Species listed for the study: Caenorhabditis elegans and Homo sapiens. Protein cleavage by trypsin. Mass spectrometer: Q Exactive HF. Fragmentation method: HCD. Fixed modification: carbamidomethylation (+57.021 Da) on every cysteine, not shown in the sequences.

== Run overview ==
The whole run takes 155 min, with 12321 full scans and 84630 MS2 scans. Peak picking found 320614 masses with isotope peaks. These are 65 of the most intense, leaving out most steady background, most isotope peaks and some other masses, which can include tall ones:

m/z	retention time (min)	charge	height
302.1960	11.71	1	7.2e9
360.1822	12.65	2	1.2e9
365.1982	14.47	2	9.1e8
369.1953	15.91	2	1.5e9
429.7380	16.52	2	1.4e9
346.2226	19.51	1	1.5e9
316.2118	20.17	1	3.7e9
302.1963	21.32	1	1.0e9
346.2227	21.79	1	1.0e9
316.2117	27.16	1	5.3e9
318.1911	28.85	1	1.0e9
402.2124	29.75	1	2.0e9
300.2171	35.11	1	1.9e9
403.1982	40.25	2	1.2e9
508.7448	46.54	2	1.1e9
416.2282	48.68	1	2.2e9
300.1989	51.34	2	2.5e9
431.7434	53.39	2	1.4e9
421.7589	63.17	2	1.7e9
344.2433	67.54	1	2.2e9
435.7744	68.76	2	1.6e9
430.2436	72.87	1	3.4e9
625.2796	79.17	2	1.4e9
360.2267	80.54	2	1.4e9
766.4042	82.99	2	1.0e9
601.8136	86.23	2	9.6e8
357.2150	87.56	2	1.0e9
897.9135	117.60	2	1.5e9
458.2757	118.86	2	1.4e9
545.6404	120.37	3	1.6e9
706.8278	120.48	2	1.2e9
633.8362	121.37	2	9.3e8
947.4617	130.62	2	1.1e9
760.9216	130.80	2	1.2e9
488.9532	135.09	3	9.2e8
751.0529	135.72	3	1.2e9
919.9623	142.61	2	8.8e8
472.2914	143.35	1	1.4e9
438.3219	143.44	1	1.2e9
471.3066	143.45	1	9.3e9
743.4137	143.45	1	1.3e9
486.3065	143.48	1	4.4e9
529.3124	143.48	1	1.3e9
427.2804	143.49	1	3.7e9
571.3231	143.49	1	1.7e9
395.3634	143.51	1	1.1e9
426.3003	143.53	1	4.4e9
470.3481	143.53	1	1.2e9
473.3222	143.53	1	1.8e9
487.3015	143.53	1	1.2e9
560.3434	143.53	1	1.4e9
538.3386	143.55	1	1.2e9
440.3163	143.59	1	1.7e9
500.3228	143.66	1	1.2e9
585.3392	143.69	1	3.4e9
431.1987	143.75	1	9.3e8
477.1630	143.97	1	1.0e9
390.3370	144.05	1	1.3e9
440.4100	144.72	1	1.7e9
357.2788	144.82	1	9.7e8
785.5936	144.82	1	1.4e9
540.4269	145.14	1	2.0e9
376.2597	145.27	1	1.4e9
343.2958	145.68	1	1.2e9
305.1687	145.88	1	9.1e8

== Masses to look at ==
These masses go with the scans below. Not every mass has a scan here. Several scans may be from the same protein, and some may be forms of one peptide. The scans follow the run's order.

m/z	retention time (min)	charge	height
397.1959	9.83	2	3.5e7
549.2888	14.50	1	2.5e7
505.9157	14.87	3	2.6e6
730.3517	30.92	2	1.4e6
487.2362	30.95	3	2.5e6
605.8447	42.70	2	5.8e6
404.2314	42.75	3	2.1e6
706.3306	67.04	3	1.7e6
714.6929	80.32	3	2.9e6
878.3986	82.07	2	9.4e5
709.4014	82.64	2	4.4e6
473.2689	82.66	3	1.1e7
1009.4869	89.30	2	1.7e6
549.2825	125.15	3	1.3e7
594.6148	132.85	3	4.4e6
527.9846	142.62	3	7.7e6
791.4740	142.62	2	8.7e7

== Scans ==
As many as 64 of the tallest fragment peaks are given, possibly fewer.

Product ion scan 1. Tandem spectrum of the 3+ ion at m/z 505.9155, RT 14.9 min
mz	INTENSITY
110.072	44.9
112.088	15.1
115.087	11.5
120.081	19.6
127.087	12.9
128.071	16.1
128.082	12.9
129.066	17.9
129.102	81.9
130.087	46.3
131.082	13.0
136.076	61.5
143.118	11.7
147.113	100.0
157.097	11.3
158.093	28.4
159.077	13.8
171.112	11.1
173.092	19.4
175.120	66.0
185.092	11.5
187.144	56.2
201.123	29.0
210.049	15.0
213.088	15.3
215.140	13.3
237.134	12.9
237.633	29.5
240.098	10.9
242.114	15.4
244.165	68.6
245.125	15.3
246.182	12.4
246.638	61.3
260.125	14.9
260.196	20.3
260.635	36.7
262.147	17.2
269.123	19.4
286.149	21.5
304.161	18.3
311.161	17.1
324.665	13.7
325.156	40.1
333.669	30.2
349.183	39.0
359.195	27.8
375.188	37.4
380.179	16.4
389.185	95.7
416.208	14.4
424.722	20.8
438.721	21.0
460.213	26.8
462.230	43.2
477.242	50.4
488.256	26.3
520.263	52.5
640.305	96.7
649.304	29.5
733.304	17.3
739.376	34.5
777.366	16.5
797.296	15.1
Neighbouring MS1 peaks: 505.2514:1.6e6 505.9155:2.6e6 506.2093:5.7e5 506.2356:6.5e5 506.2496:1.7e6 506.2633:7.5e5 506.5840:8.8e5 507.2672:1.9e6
Likeliest peptide: ERPHEQVYQSSR
Assignment confidence: very strong, 99%
Source protein: Acetylcholine regulator unc-18 (unc-18, P34815)
Fragment matches: 110.072: imm(H), 112.088: imm(R-17), 136.076: imm(Y), 158.093: y1-17, 175.120: y1, 245.125: y2-17, 260.635: b4^2+, 269.123: b2-17, 286.149: b2, 325.156: b5^2+, 349.183: y3, 380.179: b6-18^2+, 389.185: b6^2+, 438.721: b7^2+, 460.213: y4-17, 477.242: y4, 520.263: b4, 640.305: y5, 649.304: b5, 739.376: y6, 777.366: b6

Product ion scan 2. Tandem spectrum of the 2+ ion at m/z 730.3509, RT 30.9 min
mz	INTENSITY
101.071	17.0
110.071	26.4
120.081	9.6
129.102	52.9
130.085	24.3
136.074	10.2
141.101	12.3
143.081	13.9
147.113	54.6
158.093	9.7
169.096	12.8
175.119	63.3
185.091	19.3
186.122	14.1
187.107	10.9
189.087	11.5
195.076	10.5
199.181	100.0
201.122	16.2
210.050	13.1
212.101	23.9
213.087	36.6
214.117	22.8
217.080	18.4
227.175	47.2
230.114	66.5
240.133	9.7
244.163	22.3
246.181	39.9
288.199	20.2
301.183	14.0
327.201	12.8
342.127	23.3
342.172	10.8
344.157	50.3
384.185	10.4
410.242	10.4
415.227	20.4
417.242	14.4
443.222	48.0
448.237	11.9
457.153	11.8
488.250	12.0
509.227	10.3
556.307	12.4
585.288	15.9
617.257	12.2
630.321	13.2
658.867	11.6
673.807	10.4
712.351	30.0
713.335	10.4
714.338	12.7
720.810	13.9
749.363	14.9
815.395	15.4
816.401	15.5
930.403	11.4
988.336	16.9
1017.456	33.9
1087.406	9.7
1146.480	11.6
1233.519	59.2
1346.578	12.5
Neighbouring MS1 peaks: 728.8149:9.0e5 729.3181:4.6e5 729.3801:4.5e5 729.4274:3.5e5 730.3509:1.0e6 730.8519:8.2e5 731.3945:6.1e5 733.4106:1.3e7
Likeliest peptide: ILSESTDEHSDVK
Assignment confidence: very strong, 99%
Source protein: Chorein N-terminal domain-containing protein (C44H4.4, G5EE16)
Fragment matches: 110.071: imm(H), 129.102: y1-18, 130.085: y1-17, 147.113: y1, 199.181: a2, 227.175: b2, 246.181: y2, 448.237: y4, 509.227: y9^2+, 585.288: y5, 617.257: y11^2+, 673.807: y12^2+, 714.338: y6, 930.403: y8, 1017.456: y9, 1146.480: y10, 1233.519: y11

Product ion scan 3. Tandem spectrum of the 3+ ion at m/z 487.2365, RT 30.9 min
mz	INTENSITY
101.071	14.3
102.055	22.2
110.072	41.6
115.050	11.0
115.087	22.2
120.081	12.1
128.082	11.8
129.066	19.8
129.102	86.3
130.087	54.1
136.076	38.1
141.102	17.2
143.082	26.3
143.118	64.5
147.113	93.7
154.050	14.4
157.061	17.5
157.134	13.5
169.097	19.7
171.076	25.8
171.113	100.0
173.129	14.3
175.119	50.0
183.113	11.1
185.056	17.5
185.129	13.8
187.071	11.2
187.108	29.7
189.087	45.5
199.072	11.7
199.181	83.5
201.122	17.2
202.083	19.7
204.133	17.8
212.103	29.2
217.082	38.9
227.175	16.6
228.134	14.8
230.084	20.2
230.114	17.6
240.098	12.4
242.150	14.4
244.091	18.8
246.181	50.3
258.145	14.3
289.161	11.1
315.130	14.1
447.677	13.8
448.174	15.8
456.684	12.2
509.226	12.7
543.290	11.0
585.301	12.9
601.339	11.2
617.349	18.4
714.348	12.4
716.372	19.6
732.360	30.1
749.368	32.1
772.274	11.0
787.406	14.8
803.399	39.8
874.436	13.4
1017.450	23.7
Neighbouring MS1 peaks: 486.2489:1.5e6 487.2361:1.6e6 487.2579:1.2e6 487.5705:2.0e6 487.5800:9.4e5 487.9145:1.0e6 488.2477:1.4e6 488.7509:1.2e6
The same neutral mass as scan 2, in a different charge state and at about the same time. The peaks in common include that scan's b2, y1, y2, y5, y6, y9 and y9^2+.
Likeliest peptide: ILSESTDEHSDVK
Assignment confidence: very strong, 99%
Source protein: Chorein N-terminal domain-containing protein (C44H4.4, G5EE16)
Fragment matches: 102.055: imm(E), 110.072: imm(H), 129.102: y1-18, 130.087: y1-17, 147.113: y1, 199.181: a2, 227.175: b2, 246.181: y2, 509.226: y9^2+, 585.301: y5, 714.348: y6, 1017.450: y9

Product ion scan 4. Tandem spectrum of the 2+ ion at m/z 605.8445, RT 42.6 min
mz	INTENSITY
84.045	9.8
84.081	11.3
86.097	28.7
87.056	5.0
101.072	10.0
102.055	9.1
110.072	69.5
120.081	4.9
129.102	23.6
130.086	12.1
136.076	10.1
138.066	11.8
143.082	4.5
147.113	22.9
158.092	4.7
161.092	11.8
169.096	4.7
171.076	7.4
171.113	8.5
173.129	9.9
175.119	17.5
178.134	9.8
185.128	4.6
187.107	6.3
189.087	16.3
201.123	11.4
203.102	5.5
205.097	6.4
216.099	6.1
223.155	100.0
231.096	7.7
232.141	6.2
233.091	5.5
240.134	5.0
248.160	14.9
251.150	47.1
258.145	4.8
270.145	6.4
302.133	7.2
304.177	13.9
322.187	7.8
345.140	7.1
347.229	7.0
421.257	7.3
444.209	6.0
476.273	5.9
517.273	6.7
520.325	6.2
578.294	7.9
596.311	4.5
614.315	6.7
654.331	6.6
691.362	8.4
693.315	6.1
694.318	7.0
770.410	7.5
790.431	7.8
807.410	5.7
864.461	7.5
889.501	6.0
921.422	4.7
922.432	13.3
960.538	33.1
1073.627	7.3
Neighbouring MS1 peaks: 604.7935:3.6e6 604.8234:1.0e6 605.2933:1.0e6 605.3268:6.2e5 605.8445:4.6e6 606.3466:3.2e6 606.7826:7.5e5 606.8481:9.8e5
Likeliest peptide: HIAVVSQEVTK
Assignment confidence: very strong, 99%
Source protein: Acetylcholine regulator unc-18 (unc-18, P34815)
Fragment matches: 84.045: imm(E-18), 84.081: imm(K-17), 86.097: imm(L/I), 101.072: imm(Q), 102.055: imm(E), 110.072: imm(H), 129.102: y1-18, 130.086: y1-17, 147.113: y1, 169.096: internal VS-18, 171.113: internal AV, 173.129: internal VT-28, 185.128: internal IA, 187.107: internal VS, 201.123: internal VT, 216.099: internal SQ, 223.155: a2, 248.160: y2, 251.150: b2, 322.187: b3, 345.140: internal SQE, 347.229: y3, 421.257: b4, 444.209: internal VSQE, 476.273: y4, 520.325: b5, 691.362: y6, 790.431: y7, 864.461: b8, 889.501: y8, 960.538: y9, 1073.627: y10

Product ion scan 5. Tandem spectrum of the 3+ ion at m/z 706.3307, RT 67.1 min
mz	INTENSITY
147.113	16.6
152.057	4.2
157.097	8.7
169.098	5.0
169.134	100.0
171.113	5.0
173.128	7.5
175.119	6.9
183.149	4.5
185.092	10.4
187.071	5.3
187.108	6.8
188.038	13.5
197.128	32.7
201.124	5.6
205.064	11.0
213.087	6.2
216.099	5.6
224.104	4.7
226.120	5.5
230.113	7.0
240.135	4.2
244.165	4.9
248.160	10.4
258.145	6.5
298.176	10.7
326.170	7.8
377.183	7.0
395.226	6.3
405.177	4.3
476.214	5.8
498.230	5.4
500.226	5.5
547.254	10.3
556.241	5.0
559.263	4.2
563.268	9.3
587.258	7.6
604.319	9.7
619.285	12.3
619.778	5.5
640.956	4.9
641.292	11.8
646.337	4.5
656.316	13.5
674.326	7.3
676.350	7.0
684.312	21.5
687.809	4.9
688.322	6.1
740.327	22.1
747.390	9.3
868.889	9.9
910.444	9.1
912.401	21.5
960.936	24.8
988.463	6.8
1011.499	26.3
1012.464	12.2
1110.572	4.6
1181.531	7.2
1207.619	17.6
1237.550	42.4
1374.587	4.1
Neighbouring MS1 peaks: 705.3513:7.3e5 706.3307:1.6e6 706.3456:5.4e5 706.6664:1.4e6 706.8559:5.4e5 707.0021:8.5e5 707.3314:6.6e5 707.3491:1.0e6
Likeliest peptide: no confident match

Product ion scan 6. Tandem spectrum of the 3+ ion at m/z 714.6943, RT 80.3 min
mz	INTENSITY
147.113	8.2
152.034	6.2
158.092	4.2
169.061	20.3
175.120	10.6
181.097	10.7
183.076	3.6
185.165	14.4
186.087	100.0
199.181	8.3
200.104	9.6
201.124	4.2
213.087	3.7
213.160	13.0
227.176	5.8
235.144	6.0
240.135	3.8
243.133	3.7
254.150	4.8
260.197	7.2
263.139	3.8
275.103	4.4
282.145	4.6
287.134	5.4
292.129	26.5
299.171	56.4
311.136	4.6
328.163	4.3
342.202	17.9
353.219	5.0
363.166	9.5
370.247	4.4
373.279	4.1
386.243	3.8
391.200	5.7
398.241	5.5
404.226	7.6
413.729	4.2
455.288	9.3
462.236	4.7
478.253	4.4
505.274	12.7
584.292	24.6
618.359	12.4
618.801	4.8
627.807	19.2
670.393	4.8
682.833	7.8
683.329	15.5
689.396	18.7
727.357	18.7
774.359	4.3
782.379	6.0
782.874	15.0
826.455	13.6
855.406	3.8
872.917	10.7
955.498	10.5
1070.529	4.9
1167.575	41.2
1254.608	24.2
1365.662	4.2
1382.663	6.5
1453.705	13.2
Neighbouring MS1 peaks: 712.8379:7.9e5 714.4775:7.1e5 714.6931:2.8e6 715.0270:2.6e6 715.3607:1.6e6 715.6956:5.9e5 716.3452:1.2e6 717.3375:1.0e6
Likeliest peptide: GQLVYQAQSPDEHALTSAAR
Assignment confidence: very strong, 99%
Source protein: Phospholipid-transporting ATPase (tat-2, U4PBV8)
Fragment matches: 158.092: a2, 169.061: b2-17, 175.120: y1, 185.165: internal LV-28, 186.087: b2, 200.104: internal QA, 213.087: internal PD, 213.160: internal LV, 235.144: internal VY-28, 263.139: internal VY, 282.145: b3-17, 287.134: internal AQS, 292.129: internal YQ, 299.171: b3, 328.163: internal QAQ, 363.166: internal YQA, 370.247: a4, 391.200: internal VYQ, 398.241: b4, 404.226: y4, 413.729: y8^2+, 462.236: internal VYQA, 478.253: y9^2+, 505.274: y5, 584.292: y11^2+, 618.359: y6, 618.801: y12-18^2+, 627.807: y12^2+, 682.833: y13-18^2+, 683.329: y13-17^2+, 689.396: y7, 727.357: y14^2+, 782.379: y15-18^2+, 782.874: y15-17^2+, 826.455: y8, 872.917: y16^2+, 955.498: y9, 1070.529: y10, 1167.575: y11, 1254.608: y12, 1382.663: y13, 1453.705: y14

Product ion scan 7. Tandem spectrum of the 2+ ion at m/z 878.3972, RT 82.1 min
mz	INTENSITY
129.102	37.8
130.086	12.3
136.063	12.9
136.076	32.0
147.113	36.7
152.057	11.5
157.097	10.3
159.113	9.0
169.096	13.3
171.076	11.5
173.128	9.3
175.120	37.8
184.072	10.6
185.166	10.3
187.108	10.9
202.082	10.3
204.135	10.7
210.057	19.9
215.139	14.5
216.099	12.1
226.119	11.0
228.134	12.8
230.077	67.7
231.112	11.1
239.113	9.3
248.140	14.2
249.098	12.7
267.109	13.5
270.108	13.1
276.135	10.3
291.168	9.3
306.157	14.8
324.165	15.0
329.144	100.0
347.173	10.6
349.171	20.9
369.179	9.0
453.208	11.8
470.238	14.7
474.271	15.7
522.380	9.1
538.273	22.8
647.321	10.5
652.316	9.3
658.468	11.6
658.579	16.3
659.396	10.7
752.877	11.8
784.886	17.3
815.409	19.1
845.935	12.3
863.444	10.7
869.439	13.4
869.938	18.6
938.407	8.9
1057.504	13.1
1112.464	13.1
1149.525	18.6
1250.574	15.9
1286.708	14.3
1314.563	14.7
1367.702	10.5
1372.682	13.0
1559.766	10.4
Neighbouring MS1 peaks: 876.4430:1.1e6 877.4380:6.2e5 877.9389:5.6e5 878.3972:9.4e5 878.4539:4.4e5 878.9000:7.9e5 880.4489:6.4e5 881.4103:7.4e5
Likeliest peptide: NDVITTSSGNDNPFM[Oxidation]K
Assignment confidence: strong, 95%
Source protein: Chorein N-terminal domain-containing protein (C44H4.4, G5EE16)
Fragment matches: 129.102: y1-18, 130.086: y1-17, 147.113: y1, 202.082: a2, 230.077: b2, 329.144: b3, 474.271: y4-64, 538.273: y4, 652.316: y5, 938.407: y8, 1112.464: y10, 1149.525: y11-64, 1314.563: y12

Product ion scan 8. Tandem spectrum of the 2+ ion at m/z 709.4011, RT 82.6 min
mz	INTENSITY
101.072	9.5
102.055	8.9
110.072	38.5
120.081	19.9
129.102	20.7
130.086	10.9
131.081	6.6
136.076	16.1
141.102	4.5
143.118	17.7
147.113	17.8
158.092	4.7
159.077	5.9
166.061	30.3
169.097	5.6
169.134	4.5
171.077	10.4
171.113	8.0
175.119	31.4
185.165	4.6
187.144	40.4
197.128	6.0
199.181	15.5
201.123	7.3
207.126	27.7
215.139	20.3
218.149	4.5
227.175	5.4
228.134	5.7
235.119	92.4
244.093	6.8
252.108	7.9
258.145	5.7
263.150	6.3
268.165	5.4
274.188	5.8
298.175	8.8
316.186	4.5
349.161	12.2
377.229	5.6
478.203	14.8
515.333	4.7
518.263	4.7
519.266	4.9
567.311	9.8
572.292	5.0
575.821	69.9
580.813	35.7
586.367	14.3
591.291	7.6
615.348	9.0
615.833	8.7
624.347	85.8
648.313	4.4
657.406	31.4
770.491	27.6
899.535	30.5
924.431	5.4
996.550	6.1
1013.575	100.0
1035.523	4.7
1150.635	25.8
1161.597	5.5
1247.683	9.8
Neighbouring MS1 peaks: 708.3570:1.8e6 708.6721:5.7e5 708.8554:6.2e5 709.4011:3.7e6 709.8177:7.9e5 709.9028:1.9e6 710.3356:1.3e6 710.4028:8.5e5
Likeliest peptide: GLPHNEIAAQIVR
Assignment confidence: very strong, 99%
Source protein: V-type proton ATPase subunit B 1 (vha-12, Q19626) (or a close relative)
Fragment matches: 101.072: imm(Q), 102.055: imm(E), 110.072: imm(H), 143.118: a2, 158.092: y1-17, 171.113: b2, 175.119: y1, 207.126: internal PH-28, 235.119: internal PH, 244.093: internal NE, 252.108: internal HN, 268.165: b3, 274.188: y2, 349.161: internal PHN, 478.203: internal PHNE, 515.333: y4, 519.266: b5, 567.311: y10-17^2+, 575.821: y10^2+, 586.367: y5, 591.291: internal PHNEI, 615.833: y11-17^2+, 624.347: y11^2+, 648.313: b6, 657.406: y6, 770.491: y7, 899.535: y8, 996.550: y9-17, 1013.575: y9, 1150.635: y10, 1247.683: y11

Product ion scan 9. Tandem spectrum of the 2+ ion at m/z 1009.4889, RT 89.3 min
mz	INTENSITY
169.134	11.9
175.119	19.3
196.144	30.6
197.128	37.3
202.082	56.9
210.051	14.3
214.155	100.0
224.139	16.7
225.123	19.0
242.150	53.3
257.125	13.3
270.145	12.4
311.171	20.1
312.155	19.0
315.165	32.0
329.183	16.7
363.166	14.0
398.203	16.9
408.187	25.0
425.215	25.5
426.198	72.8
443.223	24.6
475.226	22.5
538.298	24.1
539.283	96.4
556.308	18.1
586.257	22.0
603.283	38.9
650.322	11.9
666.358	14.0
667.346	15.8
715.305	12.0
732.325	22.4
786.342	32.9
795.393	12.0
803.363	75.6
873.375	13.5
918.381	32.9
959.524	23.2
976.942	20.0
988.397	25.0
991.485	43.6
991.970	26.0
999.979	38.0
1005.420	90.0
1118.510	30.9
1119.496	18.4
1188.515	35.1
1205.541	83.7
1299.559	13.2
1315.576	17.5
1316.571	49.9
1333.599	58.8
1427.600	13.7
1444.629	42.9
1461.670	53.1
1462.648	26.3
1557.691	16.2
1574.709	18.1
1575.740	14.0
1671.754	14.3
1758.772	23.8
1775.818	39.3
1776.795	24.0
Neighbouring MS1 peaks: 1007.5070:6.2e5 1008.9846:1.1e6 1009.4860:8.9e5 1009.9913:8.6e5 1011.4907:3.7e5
Likeliest peptide: not identified

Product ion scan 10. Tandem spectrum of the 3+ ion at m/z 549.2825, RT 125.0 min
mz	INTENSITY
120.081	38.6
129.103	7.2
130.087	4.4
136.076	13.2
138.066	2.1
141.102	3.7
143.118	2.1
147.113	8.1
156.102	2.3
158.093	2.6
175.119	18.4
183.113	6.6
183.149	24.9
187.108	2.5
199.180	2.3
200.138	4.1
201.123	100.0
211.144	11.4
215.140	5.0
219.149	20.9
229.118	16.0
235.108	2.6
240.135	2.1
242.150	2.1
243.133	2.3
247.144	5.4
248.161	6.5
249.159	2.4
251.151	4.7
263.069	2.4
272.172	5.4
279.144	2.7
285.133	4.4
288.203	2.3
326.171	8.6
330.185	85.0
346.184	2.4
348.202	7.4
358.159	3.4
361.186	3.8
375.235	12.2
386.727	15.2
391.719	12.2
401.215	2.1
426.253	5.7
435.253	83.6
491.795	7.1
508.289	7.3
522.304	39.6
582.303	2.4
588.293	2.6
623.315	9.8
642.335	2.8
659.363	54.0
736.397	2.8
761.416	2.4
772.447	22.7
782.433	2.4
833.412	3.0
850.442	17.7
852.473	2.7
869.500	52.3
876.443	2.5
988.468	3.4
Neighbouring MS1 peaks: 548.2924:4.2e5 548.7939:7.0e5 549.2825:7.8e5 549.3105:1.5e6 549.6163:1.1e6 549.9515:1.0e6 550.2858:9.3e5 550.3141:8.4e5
Likeliest peptide: DIIEDAIDERLDTK
Assignment confidence: very strong, 99%
Source protein: Acetylcholine regulator unc-18 (unc-18, P34815)
Fragment matches: 129.103: y1-18, 130.087: y1-17, 147.113: y1, 201.123: a2, 229.118: b2, 248.161: y2, 588.293: y10^2+, 761.416: y6, 876.443: y7

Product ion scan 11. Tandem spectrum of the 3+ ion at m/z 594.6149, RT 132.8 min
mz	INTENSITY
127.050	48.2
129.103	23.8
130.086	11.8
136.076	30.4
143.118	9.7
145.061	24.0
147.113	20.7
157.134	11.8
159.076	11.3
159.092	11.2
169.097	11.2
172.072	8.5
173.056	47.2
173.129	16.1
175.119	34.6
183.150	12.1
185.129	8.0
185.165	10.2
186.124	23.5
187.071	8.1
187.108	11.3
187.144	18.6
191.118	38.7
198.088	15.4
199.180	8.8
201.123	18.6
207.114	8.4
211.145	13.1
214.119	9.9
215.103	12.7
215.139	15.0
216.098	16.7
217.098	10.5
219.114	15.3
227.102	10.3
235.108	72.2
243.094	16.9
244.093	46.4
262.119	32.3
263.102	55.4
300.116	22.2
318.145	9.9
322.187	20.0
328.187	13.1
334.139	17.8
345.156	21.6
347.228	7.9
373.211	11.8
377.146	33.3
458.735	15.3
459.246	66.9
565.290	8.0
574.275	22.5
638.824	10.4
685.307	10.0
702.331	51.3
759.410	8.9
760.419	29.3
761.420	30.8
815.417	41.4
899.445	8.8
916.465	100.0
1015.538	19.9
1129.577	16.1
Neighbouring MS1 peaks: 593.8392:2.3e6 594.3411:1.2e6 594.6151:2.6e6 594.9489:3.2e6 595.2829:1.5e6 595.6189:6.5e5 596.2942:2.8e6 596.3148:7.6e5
Likeliest peptide: GDAFDFNVTLQDHFR
Assignment confidence: very strong, 99%
Source protein: NECAP PHear domain-containing protein (ncap-1, Q9N489)
Fragment matches: 145.061: a2, 173.056: b2, 175.119: y1, 216.098: a3, 244.093: b3, 322.187: y2, 334.139: internal DAF, 377.146: internal DFN, 458.735: y7^2+, 459.246: y3, 565.290: y9^2+, 574.275: y4, 638.824: y10^2+, 685.307: y5-17, 702.331: y5, 815.417: y6, 899.445: y7-17, 916.465: y7, 1015.538: y8, 1129.577: y9

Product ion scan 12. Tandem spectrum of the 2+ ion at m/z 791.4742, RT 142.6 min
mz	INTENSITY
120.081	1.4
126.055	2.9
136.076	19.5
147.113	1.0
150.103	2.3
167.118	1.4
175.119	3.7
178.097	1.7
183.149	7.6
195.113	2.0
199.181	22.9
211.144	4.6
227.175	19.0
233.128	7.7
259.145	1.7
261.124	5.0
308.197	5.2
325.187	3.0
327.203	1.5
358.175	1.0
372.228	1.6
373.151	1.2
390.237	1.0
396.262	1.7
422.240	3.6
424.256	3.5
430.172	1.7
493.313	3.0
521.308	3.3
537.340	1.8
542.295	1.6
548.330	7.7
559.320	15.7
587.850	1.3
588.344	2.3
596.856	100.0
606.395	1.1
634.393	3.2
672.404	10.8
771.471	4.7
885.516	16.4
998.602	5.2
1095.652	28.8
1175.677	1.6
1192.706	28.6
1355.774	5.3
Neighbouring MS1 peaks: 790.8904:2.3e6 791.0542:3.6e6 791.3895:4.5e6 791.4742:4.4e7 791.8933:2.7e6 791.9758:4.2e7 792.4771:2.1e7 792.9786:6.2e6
Likeliest peptide: LIYPPINVLPSLSR
Assignment confidence: very strong, 99%
Source protein: V-type proton ATPase subunit B 1 (vha-12, Q19626)
Fragment matches: 136.076: imm(Y), 167.118: internal PP-28, 175.119: y1, 183.149: internal PI-28, 195.113: internal PP, 199.181: a2, 211.144: internal PI, 227.175: b2, 233.128: internal YP-28, 261.124: internal YP, 308.197: internal PPI, 325.187: internal PIN, 327.203: internal INV, 358.175: internal YPP, 372.228: b3-18, 390.237: b3, 422.240: internal PPIN, 424.256: internal PINV, 521.308: internal PPINV, 537.340: internal PINVL, 542.295: y5-17, 548.330: y10^2+, 559.320: y5, 587.850: y11-18^2+, 588.344: y11-17^2+, 596.856: y11^2+, 634.393: internal PPINVL, 672.404: y6, 771.471: y7, 885.516: y8, 998.602: y9, 1095.652: y10, 1175.677: y11-17, 1192.706: y11, 1355.774: y12

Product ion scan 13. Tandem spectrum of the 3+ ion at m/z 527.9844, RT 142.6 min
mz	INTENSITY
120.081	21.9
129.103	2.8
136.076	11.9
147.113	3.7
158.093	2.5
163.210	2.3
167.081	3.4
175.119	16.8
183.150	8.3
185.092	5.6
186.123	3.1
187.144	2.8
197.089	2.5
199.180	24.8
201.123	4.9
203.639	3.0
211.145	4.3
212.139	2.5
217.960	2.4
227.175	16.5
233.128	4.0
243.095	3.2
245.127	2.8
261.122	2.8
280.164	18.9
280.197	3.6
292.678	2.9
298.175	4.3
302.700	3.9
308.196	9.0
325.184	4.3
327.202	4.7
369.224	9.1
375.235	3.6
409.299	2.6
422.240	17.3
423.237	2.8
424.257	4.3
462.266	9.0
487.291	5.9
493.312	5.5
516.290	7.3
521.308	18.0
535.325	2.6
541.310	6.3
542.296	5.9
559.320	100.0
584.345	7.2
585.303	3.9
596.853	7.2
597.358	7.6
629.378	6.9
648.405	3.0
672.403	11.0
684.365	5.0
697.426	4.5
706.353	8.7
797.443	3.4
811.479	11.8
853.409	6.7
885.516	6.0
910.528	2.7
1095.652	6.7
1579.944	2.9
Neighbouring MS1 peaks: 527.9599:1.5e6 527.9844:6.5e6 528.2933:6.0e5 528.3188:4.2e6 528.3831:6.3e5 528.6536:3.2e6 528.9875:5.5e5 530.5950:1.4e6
Same neutral mass as scan 12, at another charge and at about the same time. Recurring here: that scan's b2, y1, y5, y6, y8, y10 and y11^2+.
Likeliest peptide: LIYPPINVLPSLSR
Assignment confidence: very strong, 99%
Source protein: V-type proton ATPase subunit B 1 (vha-12, Q19626)
Fragment matches: 136.076: imm(Y), 158.093: y1-17, 167.081: internal PS-18, 175.119: y1, 183.150: internal PI-28, 185.092: internal PS, 199.180: a2, 201.123: internal SL, 211.145: internal PI, 227.175: b2, 233.128: internal YP-28, 245.127: y2-17, 261.122: internal YP, 280.164: y5^2+, 298.175: internal LPS, 308.196: internal PPI, 325.184: internal PIN, 327.202: internal INV, 375.235: y3, 422.240: internal PPIN, 424.257: internal PINV, 462.266: y4, 487.291: b4, 521.308: internal PPINV, 541.310: y5-18, 542.296: y5-17, 559.320: y5, 584.345: b5, 596.853: y11^2+, 597.358: y11^2+ M+1, 672.403: y6, 697.426: b6, 811.479: b7, 885.516: y8, 1095.652: y10

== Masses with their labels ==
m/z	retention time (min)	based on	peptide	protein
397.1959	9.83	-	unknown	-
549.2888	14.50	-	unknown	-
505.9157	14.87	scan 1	ERPHEQVYQSSR	unc-18
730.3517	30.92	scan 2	ILSESTDEHSDVK	C44H4.4
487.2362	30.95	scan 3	ILSESTDEHSDVK	C44H4.4
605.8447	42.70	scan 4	HIAVVSQEVTK	unc-18
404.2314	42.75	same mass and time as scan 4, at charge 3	HIAVVSQEVTK	unc-18
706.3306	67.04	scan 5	unknown	-
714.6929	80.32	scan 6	GQLVYQAQSPDEHALTSAAR	tat-2
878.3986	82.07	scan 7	NDVITTSSGNDNPFM[Oxidation]K	C44H4.4
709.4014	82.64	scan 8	GLPHNEIAAQIVR	vha-12 (or a close relative)
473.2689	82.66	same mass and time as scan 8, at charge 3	GLPHNEIAAQIVR	vha-12 (or a close relative)
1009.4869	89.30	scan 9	unknown	-
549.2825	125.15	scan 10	DIIEDAIDERLDTK	unc-18
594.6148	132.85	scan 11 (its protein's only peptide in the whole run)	GDAFDFNVTLQDHFR	ncap-1 (rests on one peptide)
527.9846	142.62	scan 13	LIYPPINVLPSLSR	vha-12
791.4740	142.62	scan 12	LIYPPINVLPSLSR	vha-12

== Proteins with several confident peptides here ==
- Scans 1, 4 and 10: 3 peptides of Acetylcholine regulator unc-18 (unc-18, P34815). These scans cover residues 293-303, 465-476 and 483-496 of its 591 residues.
- Scans 2, 3 and 7: 2 peptides of Chorein N-terminal domain-containing protein (C44H4.4, G5EE16). These scans cover residues 273-288 and 582-594 of its 996 residues.
- Scans 8, 12 and 13: 2 peptides of V-type proton ATPase subunit B 1 (vha-12, Q19626). These scans cover residues 178-190 and 367-380 of its 491 residues. 1 of the peptides could also come from a close relative.